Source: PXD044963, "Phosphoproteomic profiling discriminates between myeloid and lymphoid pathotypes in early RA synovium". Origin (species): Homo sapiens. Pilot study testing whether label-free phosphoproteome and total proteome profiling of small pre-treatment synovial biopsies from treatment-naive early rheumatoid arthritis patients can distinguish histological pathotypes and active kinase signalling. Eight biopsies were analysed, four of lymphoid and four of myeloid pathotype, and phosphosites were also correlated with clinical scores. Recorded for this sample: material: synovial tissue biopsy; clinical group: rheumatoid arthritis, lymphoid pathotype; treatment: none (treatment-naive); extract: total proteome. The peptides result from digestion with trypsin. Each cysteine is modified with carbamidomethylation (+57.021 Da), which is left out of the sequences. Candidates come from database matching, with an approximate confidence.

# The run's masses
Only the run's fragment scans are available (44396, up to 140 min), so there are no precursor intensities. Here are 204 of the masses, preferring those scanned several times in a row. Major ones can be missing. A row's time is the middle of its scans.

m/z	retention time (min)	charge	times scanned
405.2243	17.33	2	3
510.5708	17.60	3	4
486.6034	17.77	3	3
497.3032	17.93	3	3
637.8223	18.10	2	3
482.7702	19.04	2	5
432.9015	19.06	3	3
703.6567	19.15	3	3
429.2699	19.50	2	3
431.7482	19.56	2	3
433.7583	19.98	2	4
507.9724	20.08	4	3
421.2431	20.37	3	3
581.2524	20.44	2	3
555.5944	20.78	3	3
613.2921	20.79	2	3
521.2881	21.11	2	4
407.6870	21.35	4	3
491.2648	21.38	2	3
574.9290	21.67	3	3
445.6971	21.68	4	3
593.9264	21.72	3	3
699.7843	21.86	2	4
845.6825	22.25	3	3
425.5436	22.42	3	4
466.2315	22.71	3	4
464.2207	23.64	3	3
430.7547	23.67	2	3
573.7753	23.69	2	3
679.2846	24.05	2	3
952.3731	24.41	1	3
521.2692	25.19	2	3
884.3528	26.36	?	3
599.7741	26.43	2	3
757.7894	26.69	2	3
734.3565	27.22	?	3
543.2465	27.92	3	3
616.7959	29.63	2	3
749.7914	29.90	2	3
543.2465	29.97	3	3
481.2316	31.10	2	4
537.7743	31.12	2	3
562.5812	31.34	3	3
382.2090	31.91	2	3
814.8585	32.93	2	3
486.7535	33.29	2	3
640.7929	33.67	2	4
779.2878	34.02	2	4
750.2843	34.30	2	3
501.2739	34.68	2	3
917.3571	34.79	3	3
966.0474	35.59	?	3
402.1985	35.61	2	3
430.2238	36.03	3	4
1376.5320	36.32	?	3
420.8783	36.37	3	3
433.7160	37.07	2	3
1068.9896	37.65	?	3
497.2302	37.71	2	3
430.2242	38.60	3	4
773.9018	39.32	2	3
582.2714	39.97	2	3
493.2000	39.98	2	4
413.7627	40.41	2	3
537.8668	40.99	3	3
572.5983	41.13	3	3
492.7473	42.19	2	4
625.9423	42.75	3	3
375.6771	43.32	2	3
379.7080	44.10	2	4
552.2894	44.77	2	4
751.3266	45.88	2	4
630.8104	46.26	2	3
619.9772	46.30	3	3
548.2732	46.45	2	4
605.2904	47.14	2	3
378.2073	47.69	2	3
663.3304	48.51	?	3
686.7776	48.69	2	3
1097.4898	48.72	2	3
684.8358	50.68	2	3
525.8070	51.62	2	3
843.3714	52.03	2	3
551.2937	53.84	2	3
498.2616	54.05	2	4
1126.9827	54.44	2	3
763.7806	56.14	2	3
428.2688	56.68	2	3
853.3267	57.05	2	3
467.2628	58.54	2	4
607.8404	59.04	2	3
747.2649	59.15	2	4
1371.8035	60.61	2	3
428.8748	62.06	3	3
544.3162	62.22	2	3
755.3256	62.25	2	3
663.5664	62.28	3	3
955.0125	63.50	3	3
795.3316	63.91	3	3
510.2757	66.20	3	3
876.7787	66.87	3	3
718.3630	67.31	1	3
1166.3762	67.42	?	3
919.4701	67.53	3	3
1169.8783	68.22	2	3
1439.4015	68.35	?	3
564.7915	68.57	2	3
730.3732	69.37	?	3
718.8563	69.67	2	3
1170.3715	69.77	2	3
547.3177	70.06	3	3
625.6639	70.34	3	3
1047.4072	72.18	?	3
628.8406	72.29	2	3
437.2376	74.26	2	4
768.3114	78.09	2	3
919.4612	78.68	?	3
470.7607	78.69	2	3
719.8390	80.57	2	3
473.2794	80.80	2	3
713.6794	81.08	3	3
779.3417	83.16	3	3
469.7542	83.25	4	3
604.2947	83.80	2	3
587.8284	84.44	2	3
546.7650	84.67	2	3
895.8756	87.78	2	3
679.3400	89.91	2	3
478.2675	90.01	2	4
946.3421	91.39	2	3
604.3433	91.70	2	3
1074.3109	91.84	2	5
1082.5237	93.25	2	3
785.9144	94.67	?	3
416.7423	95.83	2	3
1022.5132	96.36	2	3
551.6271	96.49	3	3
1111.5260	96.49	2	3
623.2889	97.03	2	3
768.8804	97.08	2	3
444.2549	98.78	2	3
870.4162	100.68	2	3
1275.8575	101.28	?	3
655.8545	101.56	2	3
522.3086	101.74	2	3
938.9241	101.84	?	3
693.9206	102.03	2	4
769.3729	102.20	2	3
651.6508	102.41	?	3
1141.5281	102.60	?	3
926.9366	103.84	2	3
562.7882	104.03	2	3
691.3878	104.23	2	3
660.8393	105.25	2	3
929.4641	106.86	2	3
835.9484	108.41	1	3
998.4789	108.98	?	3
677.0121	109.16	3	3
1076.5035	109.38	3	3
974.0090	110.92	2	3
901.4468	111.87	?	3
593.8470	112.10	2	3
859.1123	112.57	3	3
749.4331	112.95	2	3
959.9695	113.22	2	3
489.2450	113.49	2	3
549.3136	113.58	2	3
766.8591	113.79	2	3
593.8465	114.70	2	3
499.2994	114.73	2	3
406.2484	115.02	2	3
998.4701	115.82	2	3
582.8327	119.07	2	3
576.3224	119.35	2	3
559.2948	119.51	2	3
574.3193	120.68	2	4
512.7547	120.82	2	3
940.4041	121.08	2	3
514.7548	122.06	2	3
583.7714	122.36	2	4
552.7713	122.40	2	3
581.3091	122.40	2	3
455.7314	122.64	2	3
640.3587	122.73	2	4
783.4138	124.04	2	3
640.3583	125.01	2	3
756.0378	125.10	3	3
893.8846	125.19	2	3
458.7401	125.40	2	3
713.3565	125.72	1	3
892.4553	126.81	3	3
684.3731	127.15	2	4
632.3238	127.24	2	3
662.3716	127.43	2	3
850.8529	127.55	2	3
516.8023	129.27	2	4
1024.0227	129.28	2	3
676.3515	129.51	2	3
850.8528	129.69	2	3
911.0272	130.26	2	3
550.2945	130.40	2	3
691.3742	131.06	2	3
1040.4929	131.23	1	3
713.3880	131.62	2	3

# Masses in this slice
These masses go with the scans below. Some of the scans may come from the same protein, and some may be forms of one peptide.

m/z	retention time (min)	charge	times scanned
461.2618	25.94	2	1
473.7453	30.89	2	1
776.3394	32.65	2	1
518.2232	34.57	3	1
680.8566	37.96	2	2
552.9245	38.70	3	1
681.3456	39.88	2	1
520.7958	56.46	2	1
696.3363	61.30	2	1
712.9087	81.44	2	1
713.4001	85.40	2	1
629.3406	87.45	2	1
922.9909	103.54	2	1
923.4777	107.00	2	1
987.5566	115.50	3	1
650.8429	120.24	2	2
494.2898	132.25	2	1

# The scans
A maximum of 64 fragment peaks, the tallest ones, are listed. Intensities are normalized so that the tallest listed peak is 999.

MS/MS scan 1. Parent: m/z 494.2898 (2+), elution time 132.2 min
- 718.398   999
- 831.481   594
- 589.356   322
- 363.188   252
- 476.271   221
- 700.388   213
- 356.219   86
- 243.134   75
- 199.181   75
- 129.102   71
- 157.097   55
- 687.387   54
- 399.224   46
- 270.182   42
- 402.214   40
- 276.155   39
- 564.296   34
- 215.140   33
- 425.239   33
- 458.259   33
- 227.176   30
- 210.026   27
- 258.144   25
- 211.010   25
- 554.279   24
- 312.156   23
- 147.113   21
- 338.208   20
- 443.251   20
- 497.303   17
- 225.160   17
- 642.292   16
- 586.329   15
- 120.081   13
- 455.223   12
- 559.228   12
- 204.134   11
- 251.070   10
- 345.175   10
Peptide call: (+43.01)-LIEILSEK
Probability: 0.85
From: Ribosome-binding protein 1 (RRBP1, Q9P2E9)
Assignments: 147.11 y1, 276.16 y2, 363.19 y3, 476.27 y4, 589.36 y5, 718.40 y6, 831.48 y7, 157.10 b1, 270.18 b2, 399.22 b3, 258.14 y2-H2O, 345.18 y3-H2O, 458.26 y4-H2O, 700.39 y6-H2O, 129.10 a1, 199.18 internal IL-CO, 215.14 internal IE-CO, 227.18 internal IL, 243.13 internal IE, 338.21 internal IEI-H2O, 356.22 internal IEI, 443.25 internal EILS

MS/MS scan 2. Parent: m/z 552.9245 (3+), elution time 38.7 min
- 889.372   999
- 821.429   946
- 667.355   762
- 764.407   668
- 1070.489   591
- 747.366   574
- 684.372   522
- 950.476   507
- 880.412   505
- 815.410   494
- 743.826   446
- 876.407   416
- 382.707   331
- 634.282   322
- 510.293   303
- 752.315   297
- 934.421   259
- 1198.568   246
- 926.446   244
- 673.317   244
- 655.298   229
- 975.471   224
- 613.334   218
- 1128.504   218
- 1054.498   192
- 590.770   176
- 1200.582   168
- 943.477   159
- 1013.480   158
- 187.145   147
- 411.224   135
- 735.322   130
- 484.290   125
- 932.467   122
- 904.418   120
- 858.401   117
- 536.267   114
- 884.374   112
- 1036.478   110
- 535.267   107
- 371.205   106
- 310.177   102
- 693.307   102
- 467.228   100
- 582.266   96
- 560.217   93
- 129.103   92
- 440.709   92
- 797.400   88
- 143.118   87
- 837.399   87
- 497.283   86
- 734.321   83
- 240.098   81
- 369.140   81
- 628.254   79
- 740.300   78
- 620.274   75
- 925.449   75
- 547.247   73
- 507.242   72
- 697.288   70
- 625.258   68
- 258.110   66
Peptide call: AQEQQ(+0.98)QQMAELHSK
Probability: 0.45
Alternatives: AQ(+0.98)EQQQQMAELHSK (prob. 0.35); AQEQ(+0.98)QQQMAELHSK (prob. 0.15)
Positional isomers that this scan does not fully resolve.
From: Ribosome-binding protein 1 (RRBP1, Q9P2E9)
Assignments (first sequence): 371.21 y3, 484.29 y4, 613.33 y5, 684.37 y6, 815.41 y7, 943.48 y8, 536.27 y9(2+), 1200.58 y10, 129.10 y1-H2O, 797.40 y7-H2O, 925.45 y8-H2O, 926.45 y8-NH3, 1054.50 y9-NH3, 697.29 b6-NH3, 547.25 precursor-NH3(3+)

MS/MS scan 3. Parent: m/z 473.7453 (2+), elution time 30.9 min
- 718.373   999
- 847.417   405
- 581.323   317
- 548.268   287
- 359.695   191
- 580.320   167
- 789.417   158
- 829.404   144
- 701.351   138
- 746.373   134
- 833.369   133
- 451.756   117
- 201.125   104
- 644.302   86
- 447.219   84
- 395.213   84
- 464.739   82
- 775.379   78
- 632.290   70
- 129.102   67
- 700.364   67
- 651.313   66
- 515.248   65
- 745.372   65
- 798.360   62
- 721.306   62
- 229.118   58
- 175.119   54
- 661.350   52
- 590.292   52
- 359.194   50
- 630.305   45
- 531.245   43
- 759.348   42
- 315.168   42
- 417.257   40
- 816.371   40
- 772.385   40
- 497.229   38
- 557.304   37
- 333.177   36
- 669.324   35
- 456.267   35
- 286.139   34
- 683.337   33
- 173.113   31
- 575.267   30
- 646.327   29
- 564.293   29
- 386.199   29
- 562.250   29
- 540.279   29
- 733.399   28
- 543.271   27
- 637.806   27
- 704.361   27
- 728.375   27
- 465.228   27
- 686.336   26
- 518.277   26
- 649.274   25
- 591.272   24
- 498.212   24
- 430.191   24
Peptide call: VEGITNQ(+0.98)GK
Probability: 0.95
From: Ribosome-binding protein 1 (RRBP1, Q9P2E9)
Assignments: 333.18 y3, 447.22 y4, 548.27 y5, 661.35 y6, 718.37 y7, 359.70 y7(2+), 847.42 y8, 229.12 b2, 286.14 b3, 129.10 y1-H2O, 315.17 y3-H2O, 430.19 y4-NH3, 531.25 y5-NH3, 700.36 y7-H2O, 701.35 y7-NH3, 829.40 y8-H2O, 201.13 a2, 464.74 precursor-H2O(2+), 465.23 precursor-NH3(2+)

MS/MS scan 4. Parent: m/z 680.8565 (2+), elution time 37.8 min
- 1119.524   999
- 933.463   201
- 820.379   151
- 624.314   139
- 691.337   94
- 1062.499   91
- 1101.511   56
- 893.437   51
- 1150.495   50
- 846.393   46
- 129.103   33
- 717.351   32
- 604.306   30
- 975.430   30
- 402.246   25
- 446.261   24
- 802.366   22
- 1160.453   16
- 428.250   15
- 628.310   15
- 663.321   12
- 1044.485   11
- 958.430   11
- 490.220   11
Peptide call: LKGELESSDQVR
Probability: 0.99
From: Ribosome-binding protein 1 (RRBP1, Q9P2E9)
Assignments: 402.25 y3, 604.31 y5, 691.34 y6, 820.38 y7, 933.46 y8, 1062.50 y9, 1119.52 y10, 624.31 y11(2+), 428.25 b4, 802.37 y7-H2O, 1044.49 y9-H2O, 1101.51 y10-H2O

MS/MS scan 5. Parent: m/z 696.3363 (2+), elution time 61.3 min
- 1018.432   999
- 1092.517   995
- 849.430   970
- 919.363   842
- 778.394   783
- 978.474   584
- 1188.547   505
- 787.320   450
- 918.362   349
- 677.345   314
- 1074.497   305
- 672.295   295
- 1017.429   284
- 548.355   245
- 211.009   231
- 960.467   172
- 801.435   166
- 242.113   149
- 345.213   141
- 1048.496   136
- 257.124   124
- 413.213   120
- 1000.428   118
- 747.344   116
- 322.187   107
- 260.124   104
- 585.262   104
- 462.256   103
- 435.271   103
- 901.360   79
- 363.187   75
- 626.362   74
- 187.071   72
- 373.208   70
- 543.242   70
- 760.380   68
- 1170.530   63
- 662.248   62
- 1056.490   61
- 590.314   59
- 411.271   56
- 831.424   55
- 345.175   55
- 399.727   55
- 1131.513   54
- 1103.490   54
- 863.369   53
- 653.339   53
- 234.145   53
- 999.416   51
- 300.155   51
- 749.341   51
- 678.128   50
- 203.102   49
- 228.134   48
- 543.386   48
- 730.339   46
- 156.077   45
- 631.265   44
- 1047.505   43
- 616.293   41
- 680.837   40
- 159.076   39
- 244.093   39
Peptide call: DALNQ(+0.98)ATSQVESK
Probability: 0.95
From: Ribosome-binding protein 1 (RRBP1, Q9P2E9)
Assignments: 234.15 y2, 363.19 y3, 462.26 y4, 590.31 y5, 677.35 y6, 778.39 y7, 849.43 y8, 978.47 y9, 1092.52 y10, 187.07 b2, 300.16 b3, 543.24 b5, 345.18 y3-H2O, 760.38 y7-H2O, 831.42 y8-H2O, 960.47 y9-H2O, 1074.50 y10-H2O, 159.08 a2, 228.13 internal LN, 242.11 internal ATS-H2O, 244.09 internal NQ(+0.98), 260.12 internal ATS

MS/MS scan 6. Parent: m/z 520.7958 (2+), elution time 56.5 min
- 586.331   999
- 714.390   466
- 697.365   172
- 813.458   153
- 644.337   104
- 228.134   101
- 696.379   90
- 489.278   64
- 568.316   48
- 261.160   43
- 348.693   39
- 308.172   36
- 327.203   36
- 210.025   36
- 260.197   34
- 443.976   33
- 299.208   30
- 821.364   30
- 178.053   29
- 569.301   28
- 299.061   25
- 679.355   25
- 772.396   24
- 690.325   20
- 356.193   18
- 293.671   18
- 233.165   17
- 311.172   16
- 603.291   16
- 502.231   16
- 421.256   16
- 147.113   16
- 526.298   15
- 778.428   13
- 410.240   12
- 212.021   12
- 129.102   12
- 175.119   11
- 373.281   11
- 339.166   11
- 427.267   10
Peptide call: GGLVQPGGSLR
Probability: 0.99
From: Immunoglobulin heavy variable 3-23 (IGHV3-23, P01764) (or a close relative)
Assignments: 175.12 y1, 489.28 y5, 586.33 y6, 293.67 y6(2+), 714.39 y7, 813.46 y8, 228.13 b3, 327.20 b4, 568.32 y6-H2O, 569.30 y6-NH3, 696.38 y7-H2O, 697.37 y7-NH3, 348.69 y7-H2O(2+), 299.21 a4

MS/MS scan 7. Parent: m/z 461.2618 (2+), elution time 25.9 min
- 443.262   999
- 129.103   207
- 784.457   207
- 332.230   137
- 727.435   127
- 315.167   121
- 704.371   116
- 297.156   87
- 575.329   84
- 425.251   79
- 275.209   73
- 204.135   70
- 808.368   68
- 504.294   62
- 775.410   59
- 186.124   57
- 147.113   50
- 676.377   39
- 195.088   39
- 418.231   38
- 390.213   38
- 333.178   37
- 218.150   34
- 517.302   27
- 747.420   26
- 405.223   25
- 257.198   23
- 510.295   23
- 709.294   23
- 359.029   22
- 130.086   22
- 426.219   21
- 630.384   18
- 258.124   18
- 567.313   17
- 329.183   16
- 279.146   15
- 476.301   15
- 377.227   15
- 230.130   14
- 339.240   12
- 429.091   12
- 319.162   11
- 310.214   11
Peptide call: HGPLVAEAK
Probability: 0.99
From: Tenascin-X (TNXB, P22105)
Assignments: 147.11 y1, 218.15 y2, 418.23 y4, 517.30 y5, 630.38 y6, 727.44 y7, 784.46 y8, 195.09 b2, 405.22 b4, 504.29 b5, 575.33 b6, 704.37 b7, 775.41 b8, 129.10 y1-H2O, 130.09 y1-NH3, 329.18 y3-H2O, 377.23 a4, 476.30 a5, 676.38 a7, 747.42 a8, 310.21 internal PLV, 510.30 internal PLVAE

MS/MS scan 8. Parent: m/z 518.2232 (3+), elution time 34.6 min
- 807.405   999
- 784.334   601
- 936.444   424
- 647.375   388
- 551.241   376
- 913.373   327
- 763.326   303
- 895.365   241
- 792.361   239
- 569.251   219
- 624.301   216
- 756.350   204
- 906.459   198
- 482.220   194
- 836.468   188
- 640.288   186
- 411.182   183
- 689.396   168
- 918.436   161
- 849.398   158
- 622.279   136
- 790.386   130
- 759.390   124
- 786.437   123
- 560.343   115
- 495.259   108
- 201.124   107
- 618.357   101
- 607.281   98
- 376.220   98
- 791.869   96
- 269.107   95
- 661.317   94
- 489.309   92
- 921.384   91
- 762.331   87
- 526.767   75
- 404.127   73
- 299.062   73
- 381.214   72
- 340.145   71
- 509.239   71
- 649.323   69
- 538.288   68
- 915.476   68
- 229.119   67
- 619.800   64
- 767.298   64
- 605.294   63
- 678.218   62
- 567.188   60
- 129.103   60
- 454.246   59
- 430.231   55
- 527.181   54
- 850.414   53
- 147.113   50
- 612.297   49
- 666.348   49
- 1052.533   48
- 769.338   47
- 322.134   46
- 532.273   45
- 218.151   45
Peptide call: HMAAASAECQ(+0.98)NYAK
Probability: 0.90
Alternatives: HMAAASAECQN(+0.98)YAK (prob. 0.10)
Positional isomers that this scan does not fully resolve.
From: Ribosome-binding protein 1 (RRBP1, Q9P2E9)
Assignments (first sequence): 147.11 y1, 218.15 y2, 381.21 y3, 495.26 y4, 624.30 y5, 784.33 y6, 913.37 y7, 269.11 b2, 340.15 b3, 411.18 b4, 482.22 b5, 569.25 b6, 640.29 b7, 769.34 b8, 129.10 y1-H2O, 201.12 y2-NH3, 767.30 y6-NH3, 895.37 y7-H2O, 322.13 b3-H2O, 551.24 b6-H2O, 622.28 b7-H2O, 612.30 a7, 404.13 internal CQ(+0.98)N, 567.19 internal CQ(+0.98)NY

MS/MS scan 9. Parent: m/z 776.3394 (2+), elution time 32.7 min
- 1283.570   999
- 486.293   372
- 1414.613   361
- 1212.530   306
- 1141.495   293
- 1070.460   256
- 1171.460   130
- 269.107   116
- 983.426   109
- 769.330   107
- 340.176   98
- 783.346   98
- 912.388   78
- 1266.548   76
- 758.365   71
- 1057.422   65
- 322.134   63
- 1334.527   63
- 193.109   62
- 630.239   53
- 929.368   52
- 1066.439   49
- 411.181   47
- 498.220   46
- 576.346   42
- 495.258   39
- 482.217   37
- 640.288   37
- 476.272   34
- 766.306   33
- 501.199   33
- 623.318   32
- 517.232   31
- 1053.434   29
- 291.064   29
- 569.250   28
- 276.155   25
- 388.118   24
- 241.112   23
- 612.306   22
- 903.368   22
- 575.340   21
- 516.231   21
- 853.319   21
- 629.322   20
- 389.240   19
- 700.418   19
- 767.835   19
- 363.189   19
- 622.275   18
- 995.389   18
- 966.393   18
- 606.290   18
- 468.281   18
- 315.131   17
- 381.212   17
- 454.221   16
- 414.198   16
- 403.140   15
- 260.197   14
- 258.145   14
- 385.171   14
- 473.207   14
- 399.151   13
Compared with scan 8, the neutral mass is about 0.98 Da lighter. The peaks in common include scan 8's b2, b4, b5, b6, b7, b8, y3 and y4. Shifted by that mass: that scan's y5 to 623.32, y6 to 783.35, y7 to 912.39.
Peptide call: HMAAASAECQNYAK
Probability: 0.99
From: Ribosome-binding protein 1 (RRBP1, Q9P2E9)
Assignments: 381.21 y3, 495.26 y4, 623.32 y5, 783.35 y6, 912.39 y7, 983.43 y8, 1070.46 y9, 1141.50 y10, 1212.53 y11, 1283.57 y12, 1414.61 y13, 269.11 b2, 411.18 b4, 482.22 b5, 569.25 b6, 640.29 b7, 769.33 b8, 385.17 b8(2+), 929.37 b9, 1057.42 b10, 1171.46 b11, 1334.53 b12, 606.29 y5-NH3, 966.39 y8-NH3, 1053.43 y9-NH3, 1266.55 y12-NH3, 322.13 b3-H2O, 622.28 b7-H2O, 241.11 a2, 454.22 a5, 403.14 internal CQN

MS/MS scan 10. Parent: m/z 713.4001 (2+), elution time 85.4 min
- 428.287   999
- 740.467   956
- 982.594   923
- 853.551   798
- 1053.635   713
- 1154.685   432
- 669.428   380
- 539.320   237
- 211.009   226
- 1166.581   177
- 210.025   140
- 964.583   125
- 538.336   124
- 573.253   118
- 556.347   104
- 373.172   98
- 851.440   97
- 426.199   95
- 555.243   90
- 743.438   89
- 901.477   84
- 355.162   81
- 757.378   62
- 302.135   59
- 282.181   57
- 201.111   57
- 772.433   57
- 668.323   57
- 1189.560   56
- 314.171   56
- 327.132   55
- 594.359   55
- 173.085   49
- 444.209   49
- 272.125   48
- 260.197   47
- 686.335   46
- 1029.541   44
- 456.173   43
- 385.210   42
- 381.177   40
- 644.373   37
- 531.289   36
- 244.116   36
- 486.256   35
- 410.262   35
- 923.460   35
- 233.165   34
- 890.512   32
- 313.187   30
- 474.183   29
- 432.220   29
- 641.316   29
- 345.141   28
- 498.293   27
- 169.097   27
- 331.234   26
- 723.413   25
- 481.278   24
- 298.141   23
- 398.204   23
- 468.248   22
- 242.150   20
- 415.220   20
Peptide call: GDVTAQ(+0.98)IALQPALK
Probability: 0.99
From: Superoxide dismutase [Mn], mitochondrial (SOD2, P04179)
Assignments: 260.20 y2, 331.23 y3, 428.29 y4, 556.35 y5, 669.43 y6, 740.47 y7, 853.55 y8, 982.59 y9, 1053.64 y10, 1154.69 y11, 272.13 b3, 373.17 b4, 444.21 b5, 573.25 b6, 686.34 b7, 757.38 b8, 539.32 y5-NH3, 355.16 b4-H2O, 426.20 b5-H2O, 555.24 b6-H2O, 668.32 b7-H2O, 169.10 internal PA, 242.15 internal LQ, 282.18 internal PAL, 302.14 internal TAQ(+0.98), 313.19 internal ALQ, 314.17 internal AQ(+0.98)I, 385.21 internal AQ(+0.98)IA, 415.22 internal TAQ(+0.98)I

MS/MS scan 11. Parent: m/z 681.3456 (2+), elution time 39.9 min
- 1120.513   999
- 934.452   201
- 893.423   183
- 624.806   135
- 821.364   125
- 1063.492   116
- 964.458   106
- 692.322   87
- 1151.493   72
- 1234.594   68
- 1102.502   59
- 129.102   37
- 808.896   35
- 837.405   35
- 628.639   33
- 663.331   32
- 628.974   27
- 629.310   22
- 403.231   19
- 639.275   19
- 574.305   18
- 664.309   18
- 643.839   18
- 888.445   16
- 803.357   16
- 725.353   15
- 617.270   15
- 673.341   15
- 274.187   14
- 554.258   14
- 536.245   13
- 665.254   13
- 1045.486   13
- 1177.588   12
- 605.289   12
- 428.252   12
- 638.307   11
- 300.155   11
Relative to scan 4, this peptide measures about 0.98 Da heavier. Recurring here: that scan's b4. Shifted by that mass: scan 4's y3 to 403.23, y5 to 605.29, y6 to 692.32, y7 to 821.36, y8 to 934.45.
Peptide call: LKGELESSDQ(+0.98)VR
Probability: 0.99
From: Ribosome-binding protein 1 (RRBP1, Q9P2E9)
Assignments: 274.19 y2, 403.23 y3, 605.29 y5, 692.32 y6, 821.36 y7, 934.45 y8, 1063.49 y9, 1120.51 y10, 624.81 y11(2+), 428.25 b4, 803.36 y7-H2O, 1045.49 y9-H2O, 1102.50 y10-H2O, 536.25 b10-NH3(2+), 300.16 internal GEL

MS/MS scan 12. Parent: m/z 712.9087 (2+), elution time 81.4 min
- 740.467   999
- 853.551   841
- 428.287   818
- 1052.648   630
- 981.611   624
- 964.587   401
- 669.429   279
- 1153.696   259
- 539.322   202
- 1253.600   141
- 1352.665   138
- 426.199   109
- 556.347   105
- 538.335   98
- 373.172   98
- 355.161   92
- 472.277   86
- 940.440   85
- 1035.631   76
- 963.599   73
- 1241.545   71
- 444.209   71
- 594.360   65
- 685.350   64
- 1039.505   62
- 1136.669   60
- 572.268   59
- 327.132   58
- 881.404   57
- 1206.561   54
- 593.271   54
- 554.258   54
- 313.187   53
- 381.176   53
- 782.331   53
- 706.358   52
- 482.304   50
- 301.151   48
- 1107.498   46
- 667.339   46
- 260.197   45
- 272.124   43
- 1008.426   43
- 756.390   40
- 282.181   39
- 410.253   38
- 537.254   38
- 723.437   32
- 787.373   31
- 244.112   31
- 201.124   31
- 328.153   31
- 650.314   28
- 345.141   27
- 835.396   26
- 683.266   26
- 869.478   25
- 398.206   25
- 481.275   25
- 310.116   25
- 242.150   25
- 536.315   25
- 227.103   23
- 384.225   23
Against scan 10, this peptide measures about 0.98 Da lighter. Recurring here: that scan's b4, b5, y2, y4, y5, y6, y7 and y8. Shifted by that mass: that scan's b6 to 572.27, b7 to 685.35, b8 to 756.39, y9 to 981.61, y10 to 1052.65.
Peptide call: GDVTAQIALQPALK
Probability: 0.99
From: Superoxide dismutase [Mn], mitochondrial (SOD2, P04179)
Assignments: 260.20 y2, 428.29 y4, 556.35 y5, 669.43 y6, 740.47 y7, 853.55 y8, 981.61 y9, 1052.65 y10, 1153.70 y11, 272.12 b3, 373.17 b4, 444.21 b5, 572.27 b6, 685.35 b7, 756.39 b8, 869.48 b9, 539.32 y5-NH3, 723.44 y7-NH3, 964.59 y9-NH3, 1136.67 y11-NH3, 355.16 b4-H2O, 426.20 b5-H2O, 554.26 b6-H2O, 667.34 b7-H2O, 201.12 internal VT, 242.15 internal QI, 282.18 internal PAL, 301.15 internal TAQ, 313.19 internal AQI, 384.23 internal AQIA
Likely also present: TPEVTCVVVDVSHEDPEVK/3 at m/z 713.68, with 328.15 b3, 472.28 y4, 940.44 y8, 1039.51 y9, 1253.60 y11, 1352.67 y12

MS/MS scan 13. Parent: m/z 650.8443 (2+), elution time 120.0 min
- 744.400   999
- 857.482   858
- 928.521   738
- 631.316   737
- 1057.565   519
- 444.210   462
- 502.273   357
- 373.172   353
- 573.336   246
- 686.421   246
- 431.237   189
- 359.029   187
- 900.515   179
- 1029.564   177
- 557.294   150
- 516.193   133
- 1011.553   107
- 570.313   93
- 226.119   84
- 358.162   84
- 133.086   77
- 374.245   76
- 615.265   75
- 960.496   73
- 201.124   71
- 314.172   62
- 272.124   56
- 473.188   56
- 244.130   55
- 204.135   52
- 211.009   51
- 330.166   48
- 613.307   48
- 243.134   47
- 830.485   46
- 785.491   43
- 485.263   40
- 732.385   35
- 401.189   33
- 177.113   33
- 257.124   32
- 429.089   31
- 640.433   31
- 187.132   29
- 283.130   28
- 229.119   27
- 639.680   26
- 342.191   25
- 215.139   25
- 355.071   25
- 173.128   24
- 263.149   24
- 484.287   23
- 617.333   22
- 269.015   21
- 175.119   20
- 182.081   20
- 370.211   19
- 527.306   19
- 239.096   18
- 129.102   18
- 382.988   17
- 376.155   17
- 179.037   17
Peptide call: (+43.01)-SIEALLEAGQAR
Probability: 0.90
From: Ribosome-binding protein 1 (RRBP1, Q9P2E9)
Assignments: 175.12 y1, 431.24 y4, 502.27 y5, 631.32 y6, 744.40 y7, 857.48 y8, 928.52 y9, 1057.57 y10, 244.13 b2, 373.17 b3, 444.21 b4, 557.29 b5, 613.31 y6-H2O, 226.12 b2-H2O, 215.14 internal IE-CO, 243.13 internal IE, 257.12 internal AGQ, 314.17 internal IEA

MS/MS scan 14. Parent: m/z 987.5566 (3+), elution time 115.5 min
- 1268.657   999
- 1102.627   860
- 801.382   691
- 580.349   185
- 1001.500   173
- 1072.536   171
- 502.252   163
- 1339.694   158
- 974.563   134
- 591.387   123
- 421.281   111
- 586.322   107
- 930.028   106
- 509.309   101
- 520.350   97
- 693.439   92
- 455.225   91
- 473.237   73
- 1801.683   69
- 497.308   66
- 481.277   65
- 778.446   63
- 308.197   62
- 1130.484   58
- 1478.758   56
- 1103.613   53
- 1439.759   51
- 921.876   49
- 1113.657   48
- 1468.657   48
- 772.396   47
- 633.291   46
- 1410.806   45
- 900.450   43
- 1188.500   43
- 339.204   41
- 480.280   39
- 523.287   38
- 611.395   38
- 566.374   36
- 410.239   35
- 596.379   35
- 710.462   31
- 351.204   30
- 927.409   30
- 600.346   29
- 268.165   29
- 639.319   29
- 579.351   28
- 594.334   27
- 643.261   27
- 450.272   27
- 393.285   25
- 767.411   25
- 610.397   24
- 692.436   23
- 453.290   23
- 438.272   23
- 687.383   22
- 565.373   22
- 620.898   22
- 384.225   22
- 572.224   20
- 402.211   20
Peptide call: APAVAVAPTPVQPPIIVAPVATVPAMPQ(+0.98)EK
Probability: 0.60
From: Ribosome-binding protein 1 (RRBP1, Q9P2E9), if the peptide is right
Assignments: 502.25 y4, 633.29 y5, 801.38 y7, 900.45 y8, 1001.50 y9, 1072.54 y10, 1268.66 y12, 1339.69 y13, 930.03 y18(2+), 339.20 b4, 410.24 b5, 509.31 b6, 580.35 b7, 778.45 b9, 974.56 b11, 1102.63 b12, 268.17 internal PAV, 308.20 internal PPI, 421.28 internal PPII, 438.27 internal PAVAV, 520.35 internal PPIIV, 523.29 internal PTPVQ, 591.39 internal PPIIVA

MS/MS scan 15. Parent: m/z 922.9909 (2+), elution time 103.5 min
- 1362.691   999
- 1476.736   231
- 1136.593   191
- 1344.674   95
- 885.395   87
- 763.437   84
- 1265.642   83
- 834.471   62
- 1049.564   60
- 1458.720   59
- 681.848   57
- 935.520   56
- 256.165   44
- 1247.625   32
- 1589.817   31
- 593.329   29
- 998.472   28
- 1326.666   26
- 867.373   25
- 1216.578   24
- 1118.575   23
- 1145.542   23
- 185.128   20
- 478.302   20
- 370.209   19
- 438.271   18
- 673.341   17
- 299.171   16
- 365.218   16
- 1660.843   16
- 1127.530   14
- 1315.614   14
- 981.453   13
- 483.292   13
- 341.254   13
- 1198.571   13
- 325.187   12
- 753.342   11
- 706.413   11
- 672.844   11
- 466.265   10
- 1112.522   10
Peptide call: LAALNPESNTAGLDIFAK
Probability: 0.99
From: Chloride intracellular channel protein 1 (CLIC1, O00299)
Assignments: 365.22 y3, 478.30 y4, 593.33 y5, 706.41 y6, 763.44 y7, 834.47 y8, 935.52 y9, 1049.56 y10, 1136.59 y11, 1265.64 y12, 1362.69 y13, 681.85 y13(2+), 1476.74 y14, 1589.82 y15, 1660.84 y16, 185.13 b2, 256.17 b3, 483.29 b5, 1118.58 y11-H2O, 1247.63 y12-H2O, 1344.67 y13-H2O, 672.84 y13-H2O(2+), 673.34 y13-NH3(2+), 1458.72 y14-H2O, 466.27 b5-NH3, 299.17 internal ALN, 325.19 internal LNP, 370.21 internal AALN

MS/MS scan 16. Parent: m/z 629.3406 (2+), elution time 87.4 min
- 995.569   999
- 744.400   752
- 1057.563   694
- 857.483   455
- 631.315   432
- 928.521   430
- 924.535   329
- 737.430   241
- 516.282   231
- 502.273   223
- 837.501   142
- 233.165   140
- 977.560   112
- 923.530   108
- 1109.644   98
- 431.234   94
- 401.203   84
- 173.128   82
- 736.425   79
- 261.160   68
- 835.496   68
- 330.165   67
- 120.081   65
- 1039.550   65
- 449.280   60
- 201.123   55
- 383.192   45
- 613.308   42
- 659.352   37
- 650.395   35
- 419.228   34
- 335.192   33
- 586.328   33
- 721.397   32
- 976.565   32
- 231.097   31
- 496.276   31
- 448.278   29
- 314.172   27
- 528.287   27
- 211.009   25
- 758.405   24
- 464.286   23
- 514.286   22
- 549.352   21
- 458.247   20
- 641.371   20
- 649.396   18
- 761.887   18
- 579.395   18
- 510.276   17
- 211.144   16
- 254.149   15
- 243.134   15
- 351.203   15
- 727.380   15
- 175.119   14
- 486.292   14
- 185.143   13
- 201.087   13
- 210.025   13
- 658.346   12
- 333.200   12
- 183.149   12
Against scan 13, this peptide measures about 43.01 Da lighter. Shared peaks include scan 13's y1, y4, y5, y6, y7, y8, y9 and y10. Moved by the same mass: scan 13's b2 to 201.12, b3 to 330.17, b4 to 401.20, b5 to 514.29.
Peptide call: SIEALLEAGQAR
Probability: 0.99
From: Ribosome-binding protein 1 (RRBP1, Q9P2E9)
Assignments: 175.12 y1, 431.23 y4, 502.27 y5, 631.32 y6, 744.40 y7, 857.48 y8, 928.52 y9, 1057.56 y10, 201.12 b2, 330.17 b3, 401.20 b4, 514.29 b5, 613.31 y6-H2O, 727.38 y7-NH3, 1039.55 y10-H2O, 383.19 b4-H2O, 496.28 b5-H2O, 173.13 a2, 486.29 a5, 201.09 internal EA, 243.13 internal IE, 314.17 internal IEA

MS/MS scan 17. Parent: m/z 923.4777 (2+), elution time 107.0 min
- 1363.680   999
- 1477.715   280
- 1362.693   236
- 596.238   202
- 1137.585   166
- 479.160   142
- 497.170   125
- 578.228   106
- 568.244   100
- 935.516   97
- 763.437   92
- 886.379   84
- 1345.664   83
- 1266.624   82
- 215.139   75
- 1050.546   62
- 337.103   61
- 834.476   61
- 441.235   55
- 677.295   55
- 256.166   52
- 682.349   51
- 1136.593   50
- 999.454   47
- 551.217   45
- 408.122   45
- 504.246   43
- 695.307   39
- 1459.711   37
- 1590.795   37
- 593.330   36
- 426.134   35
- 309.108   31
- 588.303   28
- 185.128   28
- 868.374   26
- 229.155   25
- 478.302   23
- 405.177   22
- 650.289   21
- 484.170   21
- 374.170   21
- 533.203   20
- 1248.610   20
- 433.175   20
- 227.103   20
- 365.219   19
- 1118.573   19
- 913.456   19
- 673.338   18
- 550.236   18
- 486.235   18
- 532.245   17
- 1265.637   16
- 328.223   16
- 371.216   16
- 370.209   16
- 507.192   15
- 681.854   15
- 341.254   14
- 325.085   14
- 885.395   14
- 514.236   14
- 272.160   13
Against scan 15, the neutral mass is about 0.97 Da heavier. Shared peaks include that scan's b2, b3, y3, y4, y5, y7, y8 and y9. Moved by the same mass, divided by the ion's charge: scan 15's y10 to 1050.55, y11 to 1137.59, y12 to 1266.62, y13 to 1363.68, y13(2+) to 682.35.
Peptide call: LAALNPESN(+0.98)TAGLDIFAK
Probability: 0.90
From: Chloride intracellular channel protein 1 (CLIC1, O00299)
Assignments: 365.22 y3, 478.30 y4, 593.33 y5, 763.44 y7, 834.48 y8, 935.52 y9, 1050.55 y10, 1137.59 y11, 1266.62 y12, 1363.68 y13, 682.35 y13(2+), 1477.72 y14, 1590.80 y15, 185.13 b2, 256.17 b3, 1248.61 y12-H2O, 1345.66 y13-H2O, 673.34 y13-H2O(2+), 1459.71 y14-H2O, 227.10 internal PE, 370.21 internal AALN

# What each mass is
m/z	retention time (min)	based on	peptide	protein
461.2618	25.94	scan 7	HGPLVAEAK	TNXB
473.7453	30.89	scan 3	VEGITNQ(+0.98)GK	RRBP1
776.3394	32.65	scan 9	HMAAASAECQNYAK	RRBP1
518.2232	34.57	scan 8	HMAAASAECQ(+0.98)NYAK (site uncertain)	RRBP1
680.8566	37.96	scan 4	LKGELESSDQVR	RRBP1
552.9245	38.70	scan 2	AQEQQ(+0.98)QQMAELHSK (site uncertain)	RRBP1
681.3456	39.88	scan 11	LKGELESSDQ(+0.98)VR	RRBP1
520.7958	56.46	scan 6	GGLVQPGGSLR	IGHV3-23 (or a close relative)
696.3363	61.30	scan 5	DALNQ(+0.98)ATSQVESK	RRBP1
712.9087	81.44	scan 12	GDVTAQIALQPALK	SOD2
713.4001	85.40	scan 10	GDVTAQ(+0.98)IALQPALK	SOD2
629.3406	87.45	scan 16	SIEALLEAGQAR	RRBP1
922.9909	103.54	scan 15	LAALNPESNTAGLDIFAK	CLIC1
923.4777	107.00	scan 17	LAALNPESN(+0.98)TAGLDIFAK	CLIC1
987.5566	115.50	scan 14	APAVAVAPTPVQPPIIVAPVATVPAMPQ(+0.98)EK (uncertain)	RRBP1, if the peptide is right
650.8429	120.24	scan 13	(+43.01)-SIEALLEAGQAR	RRBP1
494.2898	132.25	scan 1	(+43.01)-LIEILSEK	RRBP1

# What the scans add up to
- Scans 1, 2, 3, 4, 5, 8, 9, 11, 13 and 16: 7 peptides of Ribosome-binding protein 1 (RRBP1, Q9P2E9). These scans cover residues 560-568, 670-677, 807-819, 908-921, 959-970, 1184-1195 and 1208-1221 of its 1410 residues. Scan 14 may belong here too.